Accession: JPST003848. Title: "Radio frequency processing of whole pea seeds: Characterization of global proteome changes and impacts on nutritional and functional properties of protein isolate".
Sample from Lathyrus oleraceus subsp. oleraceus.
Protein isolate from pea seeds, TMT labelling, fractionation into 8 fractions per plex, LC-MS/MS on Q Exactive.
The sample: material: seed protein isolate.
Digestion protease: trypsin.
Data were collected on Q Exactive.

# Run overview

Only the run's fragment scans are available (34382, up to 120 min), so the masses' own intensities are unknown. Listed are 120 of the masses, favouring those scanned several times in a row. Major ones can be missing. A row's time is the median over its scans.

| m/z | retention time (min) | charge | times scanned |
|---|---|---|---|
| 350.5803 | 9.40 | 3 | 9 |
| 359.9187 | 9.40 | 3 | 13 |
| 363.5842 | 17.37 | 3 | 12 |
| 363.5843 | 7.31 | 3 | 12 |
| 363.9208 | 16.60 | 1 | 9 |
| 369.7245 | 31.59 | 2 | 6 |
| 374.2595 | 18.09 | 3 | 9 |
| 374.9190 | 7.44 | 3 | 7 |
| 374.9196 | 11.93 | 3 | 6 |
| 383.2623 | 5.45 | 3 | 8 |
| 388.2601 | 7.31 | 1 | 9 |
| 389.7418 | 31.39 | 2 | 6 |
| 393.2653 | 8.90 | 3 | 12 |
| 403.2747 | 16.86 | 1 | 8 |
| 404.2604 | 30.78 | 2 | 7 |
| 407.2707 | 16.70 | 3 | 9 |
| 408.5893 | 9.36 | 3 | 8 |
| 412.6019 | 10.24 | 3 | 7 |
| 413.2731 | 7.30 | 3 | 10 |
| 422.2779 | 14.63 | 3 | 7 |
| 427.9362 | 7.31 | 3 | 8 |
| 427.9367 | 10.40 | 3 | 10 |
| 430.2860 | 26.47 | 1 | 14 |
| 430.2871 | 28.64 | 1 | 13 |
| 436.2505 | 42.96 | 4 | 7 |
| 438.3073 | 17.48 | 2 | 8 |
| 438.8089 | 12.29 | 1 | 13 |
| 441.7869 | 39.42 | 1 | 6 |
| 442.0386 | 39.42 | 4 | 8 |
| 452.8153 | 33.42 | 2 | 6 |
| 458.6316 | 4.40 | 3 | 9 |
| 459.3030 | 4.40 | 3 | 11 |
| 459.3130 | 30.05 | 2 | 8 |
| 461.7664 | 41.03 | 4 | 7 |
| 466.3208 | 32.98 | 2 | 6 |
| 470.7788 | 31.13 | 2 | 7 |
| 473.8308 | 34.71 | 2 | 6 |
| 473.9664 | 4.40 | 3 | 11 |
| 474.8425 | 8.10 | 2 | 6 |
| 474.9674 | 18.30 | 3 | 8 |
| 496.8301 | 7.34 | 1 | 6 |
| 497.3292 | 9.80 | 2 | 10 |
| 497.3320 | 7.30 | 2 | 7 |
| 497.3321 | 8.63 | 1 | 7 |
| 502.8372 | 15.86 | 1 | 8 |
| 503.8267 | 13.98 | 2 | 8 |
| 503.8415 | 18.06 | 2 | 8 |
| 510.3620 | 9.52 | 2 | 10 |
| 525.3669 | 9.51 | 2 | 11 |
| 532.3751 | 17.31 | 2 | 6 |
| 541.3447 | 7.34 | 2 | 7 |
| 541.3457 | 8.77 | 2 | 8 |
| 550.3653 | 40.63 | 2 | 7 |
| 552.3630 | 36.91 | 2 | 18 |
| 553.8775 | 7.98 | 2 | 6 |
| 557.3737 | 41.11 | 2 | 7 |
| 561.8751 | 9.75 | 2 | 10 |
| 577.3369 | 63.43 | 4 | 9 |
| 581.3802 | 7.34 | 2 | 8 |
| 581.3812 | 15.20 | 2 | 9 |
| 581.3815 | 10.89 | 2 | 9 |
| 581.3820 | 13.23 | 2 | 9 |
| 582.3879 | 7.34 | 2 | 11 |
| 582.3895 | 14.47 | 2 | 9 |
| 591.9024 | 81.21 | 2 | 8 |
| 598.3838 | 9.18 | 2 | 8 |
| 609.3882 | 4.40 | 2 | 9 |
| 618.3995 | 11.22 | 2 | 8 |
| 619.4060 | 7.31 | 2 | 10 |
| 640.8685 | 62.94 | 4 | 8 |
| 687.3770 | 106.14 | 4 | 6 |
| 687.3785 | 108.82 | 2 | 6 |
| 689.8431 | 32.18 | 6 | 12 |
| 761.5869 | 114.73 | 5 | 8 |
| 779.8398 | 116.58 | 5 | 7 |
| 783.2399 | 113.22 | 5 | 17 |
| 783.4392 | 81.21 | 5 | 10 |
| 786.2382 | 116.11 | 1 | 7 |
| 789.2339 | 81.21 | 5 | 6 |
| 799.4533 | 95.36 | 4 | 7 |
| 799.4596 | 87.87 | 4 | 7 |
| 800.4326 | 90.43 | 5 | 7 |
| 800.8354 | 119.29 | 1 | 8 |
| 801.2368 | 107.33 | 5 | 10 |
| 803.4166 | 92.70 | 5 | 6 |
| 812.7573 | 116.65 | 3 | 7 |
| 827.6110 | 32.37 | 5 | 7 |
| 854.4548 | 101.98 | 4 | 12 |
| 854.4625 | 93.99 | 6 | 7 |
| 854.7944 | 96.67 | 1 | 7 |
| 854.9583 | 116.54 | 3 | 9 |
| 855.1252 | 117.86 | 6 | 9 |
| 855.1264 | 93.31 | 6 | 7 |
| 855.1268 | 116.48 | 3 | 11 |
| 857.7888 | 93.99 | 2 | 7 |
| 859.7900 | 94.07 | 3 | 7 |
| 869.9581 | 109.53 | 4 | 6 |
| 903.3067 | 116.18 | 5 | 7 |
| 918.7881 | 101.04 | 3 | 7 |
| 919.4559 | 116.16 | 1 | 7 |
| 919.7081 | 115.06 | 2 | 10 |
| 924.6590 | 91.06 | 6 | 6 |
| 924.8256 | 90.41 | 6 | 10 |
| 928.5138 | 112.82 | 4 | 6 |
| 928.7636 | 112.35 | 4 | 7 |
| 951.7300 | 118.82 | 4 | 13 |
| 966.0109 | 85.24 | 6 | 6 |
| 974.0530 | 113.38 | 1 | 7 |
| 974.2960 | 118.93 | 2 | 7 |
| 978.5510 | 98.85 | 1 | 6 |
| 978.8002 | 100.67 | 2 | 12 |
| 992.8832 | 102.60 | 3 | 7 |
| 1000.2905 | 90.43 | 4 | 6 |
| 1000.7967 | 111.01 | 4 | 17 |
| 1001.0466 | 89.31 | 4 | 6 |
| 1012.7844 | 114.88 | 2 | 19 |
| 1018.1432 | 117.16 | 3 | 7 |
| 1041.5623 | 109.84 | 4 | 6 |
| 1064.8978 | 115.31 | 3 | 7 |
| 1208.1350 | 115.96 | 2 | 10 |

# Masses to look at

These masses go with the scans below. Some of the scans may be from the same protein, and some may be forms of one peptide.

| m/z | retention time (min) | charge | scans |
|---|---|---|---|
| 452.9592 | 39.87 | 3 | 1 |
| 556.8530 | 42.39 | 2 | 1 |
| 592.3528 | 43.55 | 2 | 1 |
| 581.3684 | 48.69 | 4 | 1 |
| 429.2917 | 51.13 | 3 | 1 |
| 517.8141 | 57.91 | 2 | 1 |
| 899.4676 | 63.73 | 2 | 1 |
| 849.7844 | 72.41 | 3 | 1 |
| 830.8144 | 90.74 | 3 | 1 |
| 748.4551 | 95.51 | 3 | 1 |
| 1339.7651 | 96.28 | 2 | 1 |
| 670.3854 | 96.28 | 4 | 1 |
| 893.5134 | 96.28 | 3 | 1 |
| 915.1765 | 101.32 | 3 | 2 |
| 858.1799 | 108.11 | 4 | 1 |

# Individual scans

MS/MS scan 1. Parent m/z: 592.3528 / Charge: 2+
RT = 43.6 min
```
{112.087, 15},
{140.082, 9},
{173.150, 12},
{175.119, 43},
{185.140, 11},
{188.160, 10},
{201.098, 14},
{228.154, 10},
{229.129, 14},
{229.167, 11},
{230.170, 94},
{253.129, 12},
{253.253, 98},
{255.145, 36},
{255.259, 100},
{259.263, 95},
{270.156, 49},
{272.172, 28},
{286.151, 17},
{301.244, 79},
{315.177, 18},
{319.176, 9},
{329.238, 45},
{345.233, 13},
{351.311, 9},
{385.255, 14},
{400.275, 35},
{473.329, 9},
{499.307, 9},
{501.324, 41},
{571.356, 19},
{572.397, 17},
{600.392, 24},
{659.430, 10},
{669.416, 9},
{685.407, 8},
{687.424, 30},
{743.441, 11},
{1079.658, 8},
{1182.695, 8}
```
Ion assignments: 112.087 [immonium R-NH3] | 175.119 [y1] | 230.170 [whole tag] | 255.145 [y2-NH3] | 272.172 [y2] | 301.244 [a1] | 329.238 [b1] | 385.255 [y3]
Proposed peptides: {"(tmt)-VNLDQLPR": 0.55}

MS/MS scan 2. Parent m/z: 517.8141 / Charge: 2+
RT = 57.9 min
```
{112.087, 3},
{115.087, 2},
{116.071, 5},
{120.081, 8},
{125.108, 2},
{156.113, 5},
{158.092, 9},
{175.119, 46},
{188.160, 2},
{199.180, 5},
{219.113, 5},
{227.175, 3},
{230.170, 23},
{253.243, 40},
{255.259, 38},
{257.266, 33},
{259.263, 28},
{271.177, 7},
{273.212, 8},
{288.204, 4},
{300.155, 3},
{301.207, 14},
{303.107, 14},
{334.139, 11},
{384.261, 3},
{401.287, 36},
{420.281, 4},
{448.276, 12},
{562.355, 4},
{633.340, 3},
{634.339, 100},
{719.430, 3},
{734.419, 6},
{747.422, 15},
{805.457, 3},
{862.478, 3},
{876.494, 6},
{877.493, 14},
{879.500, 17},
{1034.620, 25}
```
Ion assignments: 112.087 [immonium R-NH3] | 120.081 [immonium F] | 158.092 [y1-NH3] | 175.119 [y1] | 199.180 [internal-LL-CO] | 219.113 [internal-FA] | 227.175 [internal-LL] | 230.170 [whole tag] | 271.177 [y2-NH3] | 273.212 [a1] | 288.204 [y2] | 300.155 [internal-ADL] | 301.207 [b1] | 334.139 [internal-FAD] | 384.261 [y3-NH3] | 401.287 [y3] | 420.281 [a2] | 448.276 [b2] | 634.339 [b4] | 719.430 [a5] | 734.419 [y6] | 747.422 [b5] | 1034.620 [precursor]
Proposed peptides: {"(tmt)-AFADLLR": 0.98}

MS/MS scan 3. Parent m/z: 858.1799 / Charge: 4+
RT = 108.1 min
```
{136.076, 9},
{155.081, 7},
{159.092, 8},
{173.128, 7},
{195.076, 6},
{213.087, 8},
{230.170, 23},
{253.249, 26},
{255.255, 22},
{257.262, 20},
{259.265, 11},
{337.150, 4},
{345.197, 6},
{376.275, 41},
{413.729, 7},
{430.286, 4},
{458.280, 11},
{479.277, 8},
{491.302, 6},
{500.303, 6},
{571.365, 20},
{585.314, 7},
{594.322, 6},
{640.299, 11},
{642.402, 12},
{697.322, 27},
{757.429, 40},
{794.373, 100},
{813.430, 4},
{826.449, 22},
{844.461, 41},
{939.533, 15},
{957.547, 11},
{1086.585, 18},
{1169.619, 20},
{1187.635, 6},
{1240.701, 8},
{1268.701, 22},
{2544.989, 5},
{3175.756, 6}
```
Ion assignments: 136.076 [immonium Y] | 155.081 [internal-PG] | 159.092 [immonium W] | 230.170 [whole tag] | 345.197 [b1] | 376.275 [y1] | 430.286 [a2] | 458.280 [b2] | 491.302 [y2] | 571.365 [b3] | 640.299 [y3] | 642.402 [b4] | 697.322 [y4] | 757.429 [b5] | 794.373 [y5] | 826.449 [b6-H2O] | 844.461 [b6] | 939.533 [b7-H2O] | 957.547 [b7] | 1086.585 [b8] | 1169.619 [b9-H2O] | 1187.635 [b9] | 1268.701 [b10-H2O]
Proposed peptides: {"[+229.1629]-DLIADSIETVMAAQWYDGNISIPGC[+45.9877]DK[+229.1629]": 0.90}

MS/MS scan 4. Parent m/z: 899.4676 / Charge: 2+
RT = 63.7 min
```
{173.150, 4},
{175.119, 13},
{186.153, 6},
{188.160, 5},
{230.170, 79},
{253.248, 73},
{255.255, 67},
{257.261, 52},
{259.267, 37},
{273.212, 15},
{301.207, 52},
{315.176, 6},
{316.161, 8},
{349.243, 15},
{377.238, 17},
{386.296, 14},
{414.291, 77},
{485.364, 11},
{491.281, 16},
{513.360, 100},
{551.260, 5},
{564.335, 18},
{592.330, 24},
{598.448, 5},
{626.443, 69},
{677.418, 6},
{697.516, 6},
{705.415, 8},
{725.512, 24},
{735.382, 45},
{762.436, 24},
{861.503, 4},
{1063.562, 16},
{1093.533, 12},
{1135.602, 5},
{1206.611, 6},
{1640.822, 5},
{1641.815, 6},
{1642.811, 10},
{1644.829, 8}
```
Ion assignments: 175.119 [y1] | 230.170 [whole tag] | 315.176 [y3-H2O] | 316.161 [y3-NH3] | 349.243 [a1] | 377.238 [b1] | 491.281 [b2] | 551.260 [y5] | 564.335 [a3] | 592.330 [b3] | 677.418 [a4] | 705.415 [b4] | 735.382 [y7] | 762.436 [b5] | 861.503 [b6] | 1063.562 [b8] | 1093.533 [y11] | 1206.611 [y12]
Proposed peptides: {"(tmt)-FNTIGVSDAISMGTR": 0.90}

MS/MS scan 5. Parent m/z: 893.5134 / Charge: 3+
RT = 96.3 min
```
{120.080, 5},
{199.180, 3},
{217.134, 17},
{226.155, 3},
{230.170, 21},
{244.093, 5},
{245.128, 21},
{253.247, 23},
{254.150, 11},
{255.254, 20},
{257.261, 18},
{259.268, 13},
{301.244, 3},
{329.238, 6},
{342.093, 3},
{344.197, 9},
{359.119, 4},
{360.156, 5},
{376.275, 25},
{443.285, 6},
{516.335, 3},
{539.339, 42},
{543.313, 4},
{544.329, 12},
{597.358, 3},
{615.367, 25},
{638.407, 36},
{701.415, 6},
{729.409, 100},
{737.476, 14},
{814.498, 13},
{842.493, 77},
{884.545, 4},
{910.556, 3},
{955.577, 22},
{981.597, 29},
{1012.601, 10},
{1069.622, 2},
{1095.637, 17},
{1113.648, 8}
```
Ion assignments: 120.080 [immonium F] | 217.134 [internal-PF-CO] | 230.170 [whole tag] | 244.093 [internal-DQ] | 245.128 [internal-PF] | 301.244 [a1] | 329.238 [b1] | 344.197 [internal-PFV] | 359.119 [internal-DQD] | 360.156 [internal-DPF] | 376.275 [y1] | 443.285 [b2] | 516.335 [a3] | 539.339 [y2] | 544.329 [b3] | 597.358 [b4-H2O] | 615.367 [b4] | 638.407 [y3] | 701.415 [a5] | 729.409 [b5] | 737.476 [y4] | 814.498 [a6] | 842.493 [b6] | 884.545 [y5] | 955.577 [b7] | 981.597 [y6] | 1012.601 [b8] | 1095.637 [b9-H2O] | 1113.648 [b9]
Proposed peptides: {"(tmt)-VNTANIIGTLIDQDPFVVYK(tmt)": 0.99}

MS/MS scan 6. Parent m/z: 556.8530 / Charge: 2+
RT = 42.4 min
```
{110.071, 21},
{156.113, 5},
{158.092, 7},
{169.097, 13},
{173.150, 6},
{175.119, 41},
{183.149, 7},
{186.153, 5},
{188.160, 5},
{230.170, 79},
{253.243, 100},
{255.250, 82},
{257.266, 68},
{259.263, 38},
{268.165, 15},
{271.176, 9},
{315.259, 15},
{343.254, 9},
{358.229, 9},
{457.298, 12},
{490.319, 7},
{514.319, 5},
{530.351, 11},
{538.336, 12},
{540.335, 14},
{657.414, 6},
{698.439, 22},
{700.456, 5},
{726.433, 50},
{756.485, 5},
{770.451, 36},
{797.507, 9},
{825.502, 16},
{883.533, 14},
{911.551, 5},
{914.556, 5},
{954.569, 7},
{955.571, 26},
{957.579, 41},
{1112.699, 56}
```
Ion assignments: 158.092 [y1-NH3] | 175.119 [y1] | 230.170 [whole tag] | 268.165 [internal-PAV] | 271.176 [y2-NH3] | 315.259 [a1] | 343.254 [b1] | 457.298 [b3] | 538.336 [y5-NH3] | 540.335 [b4-H2O] | 698.439 [a6] | 726.433 [b6] | 770.451 [y8] | 797.507 [a7] | 825.502 [b7] | 1112.699 [precursor]
Proposed peptides: {"(tmt)-IGGTPAVIR": 0.99}

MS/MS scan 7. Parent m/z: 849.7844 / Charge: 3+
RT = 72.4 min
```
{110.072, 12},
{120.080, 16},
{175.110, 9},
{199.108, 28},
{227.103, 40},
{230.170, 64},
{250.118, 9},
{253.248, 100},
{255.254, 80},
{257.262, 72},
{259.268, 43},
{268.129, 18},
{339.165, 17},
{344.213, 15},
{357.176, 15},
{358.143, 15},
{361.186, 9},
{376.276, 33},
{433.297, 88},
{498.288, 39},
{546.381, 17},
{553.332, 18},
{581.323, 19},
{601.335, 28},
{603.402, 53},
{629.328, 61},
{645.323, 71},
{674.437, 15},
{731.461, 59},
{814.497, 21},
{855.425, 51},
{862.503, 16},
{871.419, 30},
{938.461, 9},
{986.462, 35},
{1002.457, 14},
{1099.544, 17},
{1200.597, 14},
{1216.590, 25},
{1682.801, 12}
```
Ion assignments: 230.170 [whole tag] | 344.213 [b2] | 357.176 [internal-PTSA] | 358.143 [internal-MPE] | 376.276 [y1] | 433.297 [y2] | 498.288 [b4] | 546.381 [y3] | 601.335 [a5] | 603.402 [y4] | 629.328 [b5] | 674.437 [y5] | 731.461 [y6] | 814.497 [y7-CH4SO] | 855.425 [b7] | 986.462 [b8] | 1099.544 [b9] | 1200.597 [b10]
Proposed peptides: {"(tmt)-GGPGMPEMLTPTSAIM(ox)GAGLGK(tmt)": 0.55, "(tmt)-GGPGMPEM(ox)LTPTSAIMGAGLGK(tmt)": 0.40, "(tmt)-GGPGM(ox)PEMLTPTSAIMGAGLGK(tmt)": 0.05}
The peaks do not settle the modification site.

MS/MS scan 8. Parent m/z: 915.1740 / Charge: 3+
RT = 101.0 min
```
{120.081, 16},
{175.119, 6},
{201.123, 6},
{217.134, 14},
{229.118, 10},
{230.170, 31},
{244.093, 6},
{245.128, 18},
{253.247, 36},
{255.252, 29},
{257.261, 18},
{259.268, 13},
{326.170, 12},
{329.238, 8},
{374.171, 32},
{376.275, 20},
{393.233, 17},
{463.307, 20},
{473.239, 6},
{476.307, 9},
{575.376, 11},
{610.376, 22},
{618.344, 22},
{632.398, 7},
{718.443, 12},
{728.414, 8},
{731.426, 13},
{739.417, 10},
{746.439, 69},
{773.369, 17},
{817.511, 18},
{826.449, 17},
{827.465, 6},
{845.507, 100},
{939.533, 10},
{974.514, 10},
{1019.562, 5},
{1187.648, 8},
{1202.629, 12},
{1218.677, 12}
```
Ion assignments: 120.081 [immonium F] | 201.123 [internal-SL] | 217.134 [internal-PF-CO] | 229.118 [internal-EV] | 230.170 [whole tag] | 245.128 [internal-PF] | 329.238 [b1] | 374.171 [internal-PFE] | 376.275 [y1] | 463.307 [y2] | 473.239 [internal-VPFE] | 476.307 [b2] | 575.376 [b3] | 610.376 [y3] | 632.398 [b4] | 718.443 [a5] | 739.417 [y4] | 746.439 [b5] | 817.511 [a6] | 826.449 [y5] | 845.507 [b6] | 939.533 [y6] | 1218.677 [b9]
Proposed peptides: {"(tmt)-VFVGNVPFEVSAESLLSEFSK(tmt)": 0.99}

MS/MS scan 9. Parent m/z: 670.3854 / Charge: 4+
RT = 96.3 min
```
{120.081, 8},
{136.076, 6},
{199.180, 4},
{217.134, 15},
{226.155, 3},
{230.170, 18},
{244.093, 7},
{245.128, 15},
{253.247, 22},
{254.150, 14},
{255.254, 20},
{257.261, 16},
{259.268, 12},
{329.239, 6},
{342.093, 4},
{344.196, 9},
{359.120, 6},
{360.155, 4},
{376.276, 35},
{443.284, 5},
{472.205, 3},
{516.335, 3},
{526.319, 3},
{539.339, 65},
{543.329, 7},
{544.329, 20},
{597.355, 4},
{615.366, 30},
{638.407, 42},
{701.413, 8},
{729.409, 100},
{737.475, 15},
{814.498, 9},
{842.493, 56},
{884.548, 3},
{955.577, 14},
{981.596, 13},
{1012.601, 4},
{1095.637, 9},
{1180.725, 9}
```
The same neutral mass as scan 5, at another charge and at about the same time. Shared peaks include that scan's b7, b8, y1, y2, y3, y4, y5 and y6.
Ion assignments: 120.081 [immonium F] | 136.076 [immonium Y] | 217.134 [internal-PF-CO] | 230.170 [whole tag] | 244.093 [internal-DQ] | 245.128 [internal-PF] | 329.239 [b1] | 344.196 [internal-PFV] | 359.120 [internal-DQD] | 360.155 [internal-DPF] | 376.276 [y1] | 443.284 [b2] | 472.205 [internal-IDQD] | 516.335 [a3] | 526.319 [b3-H2O] | 539.339 [y2] | 544.329 [b3] | 597.355 [b4-H2O] | 615.366 [b4] | 638.407 [y3] | 701.413 [a5] | 729.409 [b5] | 737.475 [y4] | 814.498 [a6] | 842.493 [b6] | 884.548 [y5] | 955.577 [b7] | 981.596 [y6] | 1012.601 [b8] | 1095.637 [b9-H2O]
Proposed peptides: {"(tmt)-VNTANIIGTLIDQDPFVVYK(tmt)": 0.99}

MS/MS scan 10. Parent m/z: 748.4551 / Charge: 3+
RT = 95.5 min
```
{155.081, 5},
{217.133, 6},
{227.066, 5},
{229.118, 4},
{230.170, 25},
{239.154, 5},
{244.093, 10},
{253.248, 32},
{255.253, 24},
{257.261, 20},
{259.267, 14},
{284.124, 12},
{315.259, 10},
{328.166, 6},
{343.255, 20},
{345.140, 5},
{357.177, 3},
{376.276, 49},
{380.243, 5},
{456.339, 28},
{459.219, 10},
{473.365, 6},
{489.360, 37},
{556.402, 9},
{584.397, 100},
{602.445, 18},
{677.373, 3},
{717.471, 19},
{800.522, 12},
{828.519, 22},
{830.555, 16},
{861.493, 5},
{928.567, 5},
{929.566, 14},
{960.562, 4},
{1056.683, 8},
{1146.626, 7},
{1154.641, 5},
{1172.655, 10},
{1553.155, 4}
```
Ion assignments: 229.118 [internal-LD] | 230.170 [whole tag] | 244.093 [internal-QD] | 315.259 [a1] | 343.255 [b1] | 345.140 [internal-TQD] | 357.177 [internal-DQL] | 376.276 [y1] | 456.339 [b2] | 489.360 [y2] | 556.402 [a3] | 584.397 [b3] | 602.445 [y3] | 717.471 [y4] | 800.522 [a5] | 828.519 [b5] | 830.555 [y5] | 929.566 [b6] | 1154.641 [b8-H2O] | 1172.655 [b8]
Proposed peptides: {"(tmt)-ILQPFTQDQLLDLLK(tmt)": 0.99}

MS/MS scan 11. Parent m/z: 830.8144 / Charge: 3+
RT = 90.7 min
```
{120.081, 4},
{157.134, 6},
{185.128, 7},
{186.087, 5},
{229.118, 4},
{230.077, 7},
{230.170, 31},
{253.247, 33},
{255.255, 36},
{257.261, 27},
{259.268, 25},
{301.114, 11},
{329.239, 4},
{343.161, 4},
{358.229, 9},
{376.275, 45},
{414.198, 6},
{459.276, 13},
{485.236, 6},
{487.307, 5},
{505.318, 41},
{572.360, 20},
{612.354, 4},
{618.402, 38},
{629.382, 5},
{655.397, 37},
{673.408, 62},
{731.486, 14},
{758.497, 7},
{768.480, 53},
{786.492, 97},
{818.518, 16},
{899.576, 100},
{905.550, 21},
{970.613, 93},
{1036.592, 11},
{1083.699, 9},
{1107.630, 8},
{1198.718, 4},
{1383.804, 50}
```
Ion assignments: 157.134 [internal-LA-CO] | 185.128 [internal-LA] | 186.087 [internal-NA] | 229.118 [internal-ID] | 230.077 [internal-DN] | 230.170 [whole tag] | 301.114 [internal-DNA] | 343.161 [internal-IDN] | 358.229 [b1] | 376.275 [y1] | 414.198 [internal-AIDN] | 459.276 [b2] | 487.307 [y2-H2O] | 505.318 [y2] | 572.360 [b3] | 618.402 [y3] | 655.397 [b4-H2O] | 673.408 [b4] | 731.486 [y4] | 758.497 [a5] | 768.480 [b5-H2O] | 786.492 [b5] | 818.518 [y5] | 899.576 [b6] | 905.550 [y6] | 970.613 [b7] | 1036.592 [y7] | 1083.699 [b8] | 1107.630 [y8] | 1198.718 [b9] | 1383.804 [b11]
Proposed peptides: {"(tmt)-QTITILAIDNAAMSSLLEK(tmt)": 0.99}

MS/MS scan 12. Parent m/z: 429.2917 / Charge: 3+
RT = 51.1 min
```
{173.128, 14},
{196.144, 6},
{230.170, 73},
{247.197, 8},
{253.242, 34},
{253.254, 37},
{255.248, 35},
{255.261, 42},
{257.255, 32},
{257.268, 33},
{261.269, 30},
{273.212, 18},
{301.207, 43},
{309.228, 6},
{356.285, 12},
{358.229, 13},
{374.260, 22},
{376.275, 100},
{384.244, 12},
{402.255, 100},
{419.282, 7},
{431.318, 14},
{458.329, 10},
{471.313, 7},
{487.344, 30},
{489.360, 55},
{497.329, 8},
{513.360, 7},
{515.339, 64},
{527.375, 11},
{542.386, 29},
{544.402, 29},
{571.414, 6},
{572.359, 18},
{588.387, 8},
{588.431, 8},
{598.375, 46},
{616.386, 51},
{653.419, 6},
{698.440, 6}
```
Ion assignments: 230.170 [whole tag] | 358.229 [b1] | 376.275 [y1] | 489.360 [y2] | 542.386 [a3] | 588.431 [y3] | 698.440 [b4]
Proposed peptides: {"(tmt)-QVIQVLK(tmt)": 0.55}

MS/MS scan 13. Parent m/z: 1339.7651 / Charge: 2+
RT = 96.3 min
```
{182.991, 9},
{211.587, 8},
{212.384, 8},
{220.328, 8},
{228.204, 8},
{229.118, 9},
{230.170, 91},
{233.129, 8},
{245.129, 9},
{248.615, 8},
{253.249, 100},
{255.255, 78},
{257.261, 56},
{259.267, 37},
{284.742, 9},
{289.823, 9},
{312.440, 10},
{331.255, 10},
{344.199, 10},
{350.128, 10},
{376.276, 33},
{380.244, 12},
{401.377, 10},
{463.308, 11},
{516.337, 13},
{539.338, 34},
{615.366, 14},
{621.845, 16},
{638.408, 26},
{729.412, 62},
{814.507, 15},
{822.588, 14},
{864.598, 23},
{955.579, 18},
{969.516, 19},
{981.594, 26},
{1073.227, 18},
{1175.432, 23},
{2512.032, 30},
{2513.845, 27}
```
Same neutral mass as scan 5, at another charge and at about the same time. Recurring here: scan 5's b4, b5, b7, y1, y2, y3 and y6.
Ion assignments: 230.170 [whole tag] | 344.199 [internal-PFV] | 376.276 [y1] | 516.337 [a3] | 539.338 [y2] | 615.366 [b4] | 638.408 [y3] | 729.412 [b5] | 955.579 [b7] | 981.594 [y6]
Proposed peptides: {"(tmt)-VNTANIIGTLIDQDPFVVYK(tmt)": 0.90}

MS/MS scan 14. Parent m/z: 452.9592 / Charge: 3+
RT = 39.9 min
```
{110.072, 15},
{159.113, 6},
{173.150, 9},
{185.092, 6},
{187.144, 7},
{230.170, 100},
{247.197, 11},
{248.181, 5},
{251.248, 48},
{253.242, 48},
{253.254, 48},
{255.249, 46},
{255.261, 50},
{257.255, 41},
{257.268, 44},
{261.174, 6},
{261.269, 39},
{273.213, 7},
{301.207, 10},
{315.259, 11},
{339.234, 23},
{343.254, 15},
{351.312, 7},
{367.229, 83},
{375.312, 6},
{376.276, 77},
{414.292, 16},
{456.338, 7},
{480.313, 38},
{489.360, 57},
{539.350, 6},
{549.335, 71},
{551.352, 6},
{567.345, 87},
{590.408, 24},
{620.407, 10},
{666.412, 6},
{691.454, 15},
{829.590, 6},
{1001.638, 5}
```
Ion assignments: 110.072 [immonium H] | 230.170 [whole tag] | 339.234 [a1] | 367.229 [b1] | 376.276 [y1] | 480.313 [b2] | 489.360 [y2] | 539.350 [a3] | 549.335 [b3-H2O] | 567.345 [b3] | 590.408 [y3] | 666.412 [b4] | 691.454 [y4]
Proposed peptides: {"(tmt)-HLSVTTLK(tmt)": 0.99}

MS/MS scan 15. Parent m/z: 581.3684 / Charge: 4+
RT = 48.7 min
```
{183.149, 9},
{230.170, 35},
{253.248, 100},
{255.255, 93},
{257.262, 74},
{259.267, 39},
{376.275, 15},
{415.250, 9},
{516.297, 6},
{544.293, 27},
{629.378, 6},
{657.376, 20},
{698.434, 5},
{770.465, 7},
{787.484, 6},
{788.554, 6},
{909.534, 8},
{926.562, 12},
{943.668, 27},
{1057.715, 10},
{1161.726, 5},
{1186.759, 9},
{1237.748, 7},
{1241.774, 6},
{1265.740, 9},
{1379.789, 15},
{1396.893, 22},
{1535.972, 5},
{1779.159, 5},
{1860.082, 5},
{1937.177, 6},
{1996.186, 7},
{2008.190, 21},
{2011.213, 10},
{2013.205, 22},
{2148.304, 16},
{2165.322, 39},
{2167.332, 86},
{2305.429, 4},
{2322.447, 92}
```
Ion assignments: 230.170 [whole tag] | 376.275 [y1] | 415.250 [b2] | 516.297 [a3] | 544.293 [b3] | 629.378 [a4] | 657.376 [b4] | 770.465 [b5] | 909.534 [b6-NH3] | 926.562 [b6] | 943.668 [y4] | 1057.715 [y5] | 1161.726 [precursor(2+)] | 1186.759 [y6] | 1237.748 [a9] | 1265.740 [b9] | 1379.789 [b10] | 1396.893 [y8] | 1535.972 [y9-NH3] | 1779.159 [y11] | 2322.447 [precursor]
Proposed peptides: {"(tmt)-GQEIIRPIENPIK(tmt)K(tmt)": 0.99}

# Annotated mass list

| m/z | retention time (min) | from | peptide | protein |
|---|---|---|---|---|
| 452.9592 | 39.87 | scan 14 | (tmt)-HLSVTTLK(tmt) | Fasciclin-like arabinogalactan protein 2 (A0A9D4Y3Z7) |
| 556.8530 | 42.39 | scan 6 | (tmt)-IGGTPAVIR | dihydroxy-acid dehydratase (A0A9D5BNY2) |
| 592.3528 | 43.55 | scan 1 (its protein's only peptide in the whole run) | (tmt)-VNLDQLPR (uncertain) | Protein CTR9 (A0A9D5BKV2), if the peptide is right (rests on one peptide) |
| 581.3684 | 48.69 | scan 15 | (tmt)-GQEIIRPIENPIK(tmt)K(tmt) | dihydroxy-acid dehydratase (A0A9D5BNY2) |
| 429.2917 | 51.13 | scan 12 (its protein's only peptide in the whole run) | (tmt)-QVIQVLK(tmt) (uncertain) | non-specific serine/threonine protein kinase (A0A9D4ZXK7), if the peptide is right (rests on one peptide) |
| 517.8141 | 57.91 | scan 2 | (tmt)-AFADLLR | Fasciclin-like arabinogalactan protein 2 (A0A9D4Y3Z7) |
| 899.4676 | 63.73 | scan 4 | (tmt)-FNTIGVSDAISMGTR | dihydroxy-acid dehydratase (A0A9D5BNY2) |
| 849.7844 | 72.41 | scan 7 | (tmt)-GGPGMPEMLTPTSAIM(ox)GAGLGK(tmt) (site uncertain) | dihydroxy-acid dehydratase (A0A9D5BNY2) |
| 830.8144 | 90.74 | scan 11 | (tmt)-QTITILAIDNAAMSSLLEK(tmt) | Fasciclin-like arabinogalactan protein 2 (A0A9D4Y3Z7) |
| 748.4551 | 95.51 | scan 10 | (tmt)-ILQPFTQDQLLDLLK(tmt) | UBP1-associated protein 2C (A0A9D4ZWU4) |
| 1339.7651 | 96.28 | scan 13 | (tmt)-VNTANIIGTLIDQDPFVVYK(tmt) | Fasciclin-like arabinogalactan protein 2 (A0A9D4Y3Z7) |
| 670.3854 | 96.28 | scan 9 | (tmt)-VNTANIIGTLIDQDPFVVYK(tmt) | Fasciclin-like arabinogalactan protein 2 (A0A9D4Y3Z7) |
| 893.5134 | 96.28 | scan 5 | (tmt)-VNTANIIGTLIDQDPFVVYK(tmt) | Fasciclin-like arabinogalactan protein 2 (A0A9D4Y3Z7) |
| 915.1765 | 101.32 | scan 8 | (tmt)-VFVGNVPFEVSAESLLSEFSK(tmt) | UBP1-associated protein 2C (A0A9D4ZWU4) |
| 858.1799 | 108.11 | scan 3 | [+229.1629]-DLIADSIETVMAAQWYDGNISIPGC[+45.9877]DK[+229.1629] | dihydroxy-acid dehydratase (A0A9D5BNY2) |

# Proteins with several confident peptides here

- Scans 2, 5, 9, 11, 13 and 14: 4 peptides of Fasciclin-like arabinogalactan protein 2 (KIW84_020054, A0A9D4Y3Z7). These scans cover residues 65-91, 207-213 and 307-326 of its 415 residues.
- Scans 3, 4, 6, 7 and 15: 5 peptides of dihydroxy-acid dehydratase (KIW84_014941, A0A9D5BNY2). These scans cover residues 144-158, 168-194, 390-398, 431-444 and 510-531 of its 627 residues.
- Scans 8 and 10: 2 peptides of UBP1-associated protein 2C (KIW84_073082, A0A9D4ZWU4). These scans cover residues 38-52 and 167-187 of its 363 residues.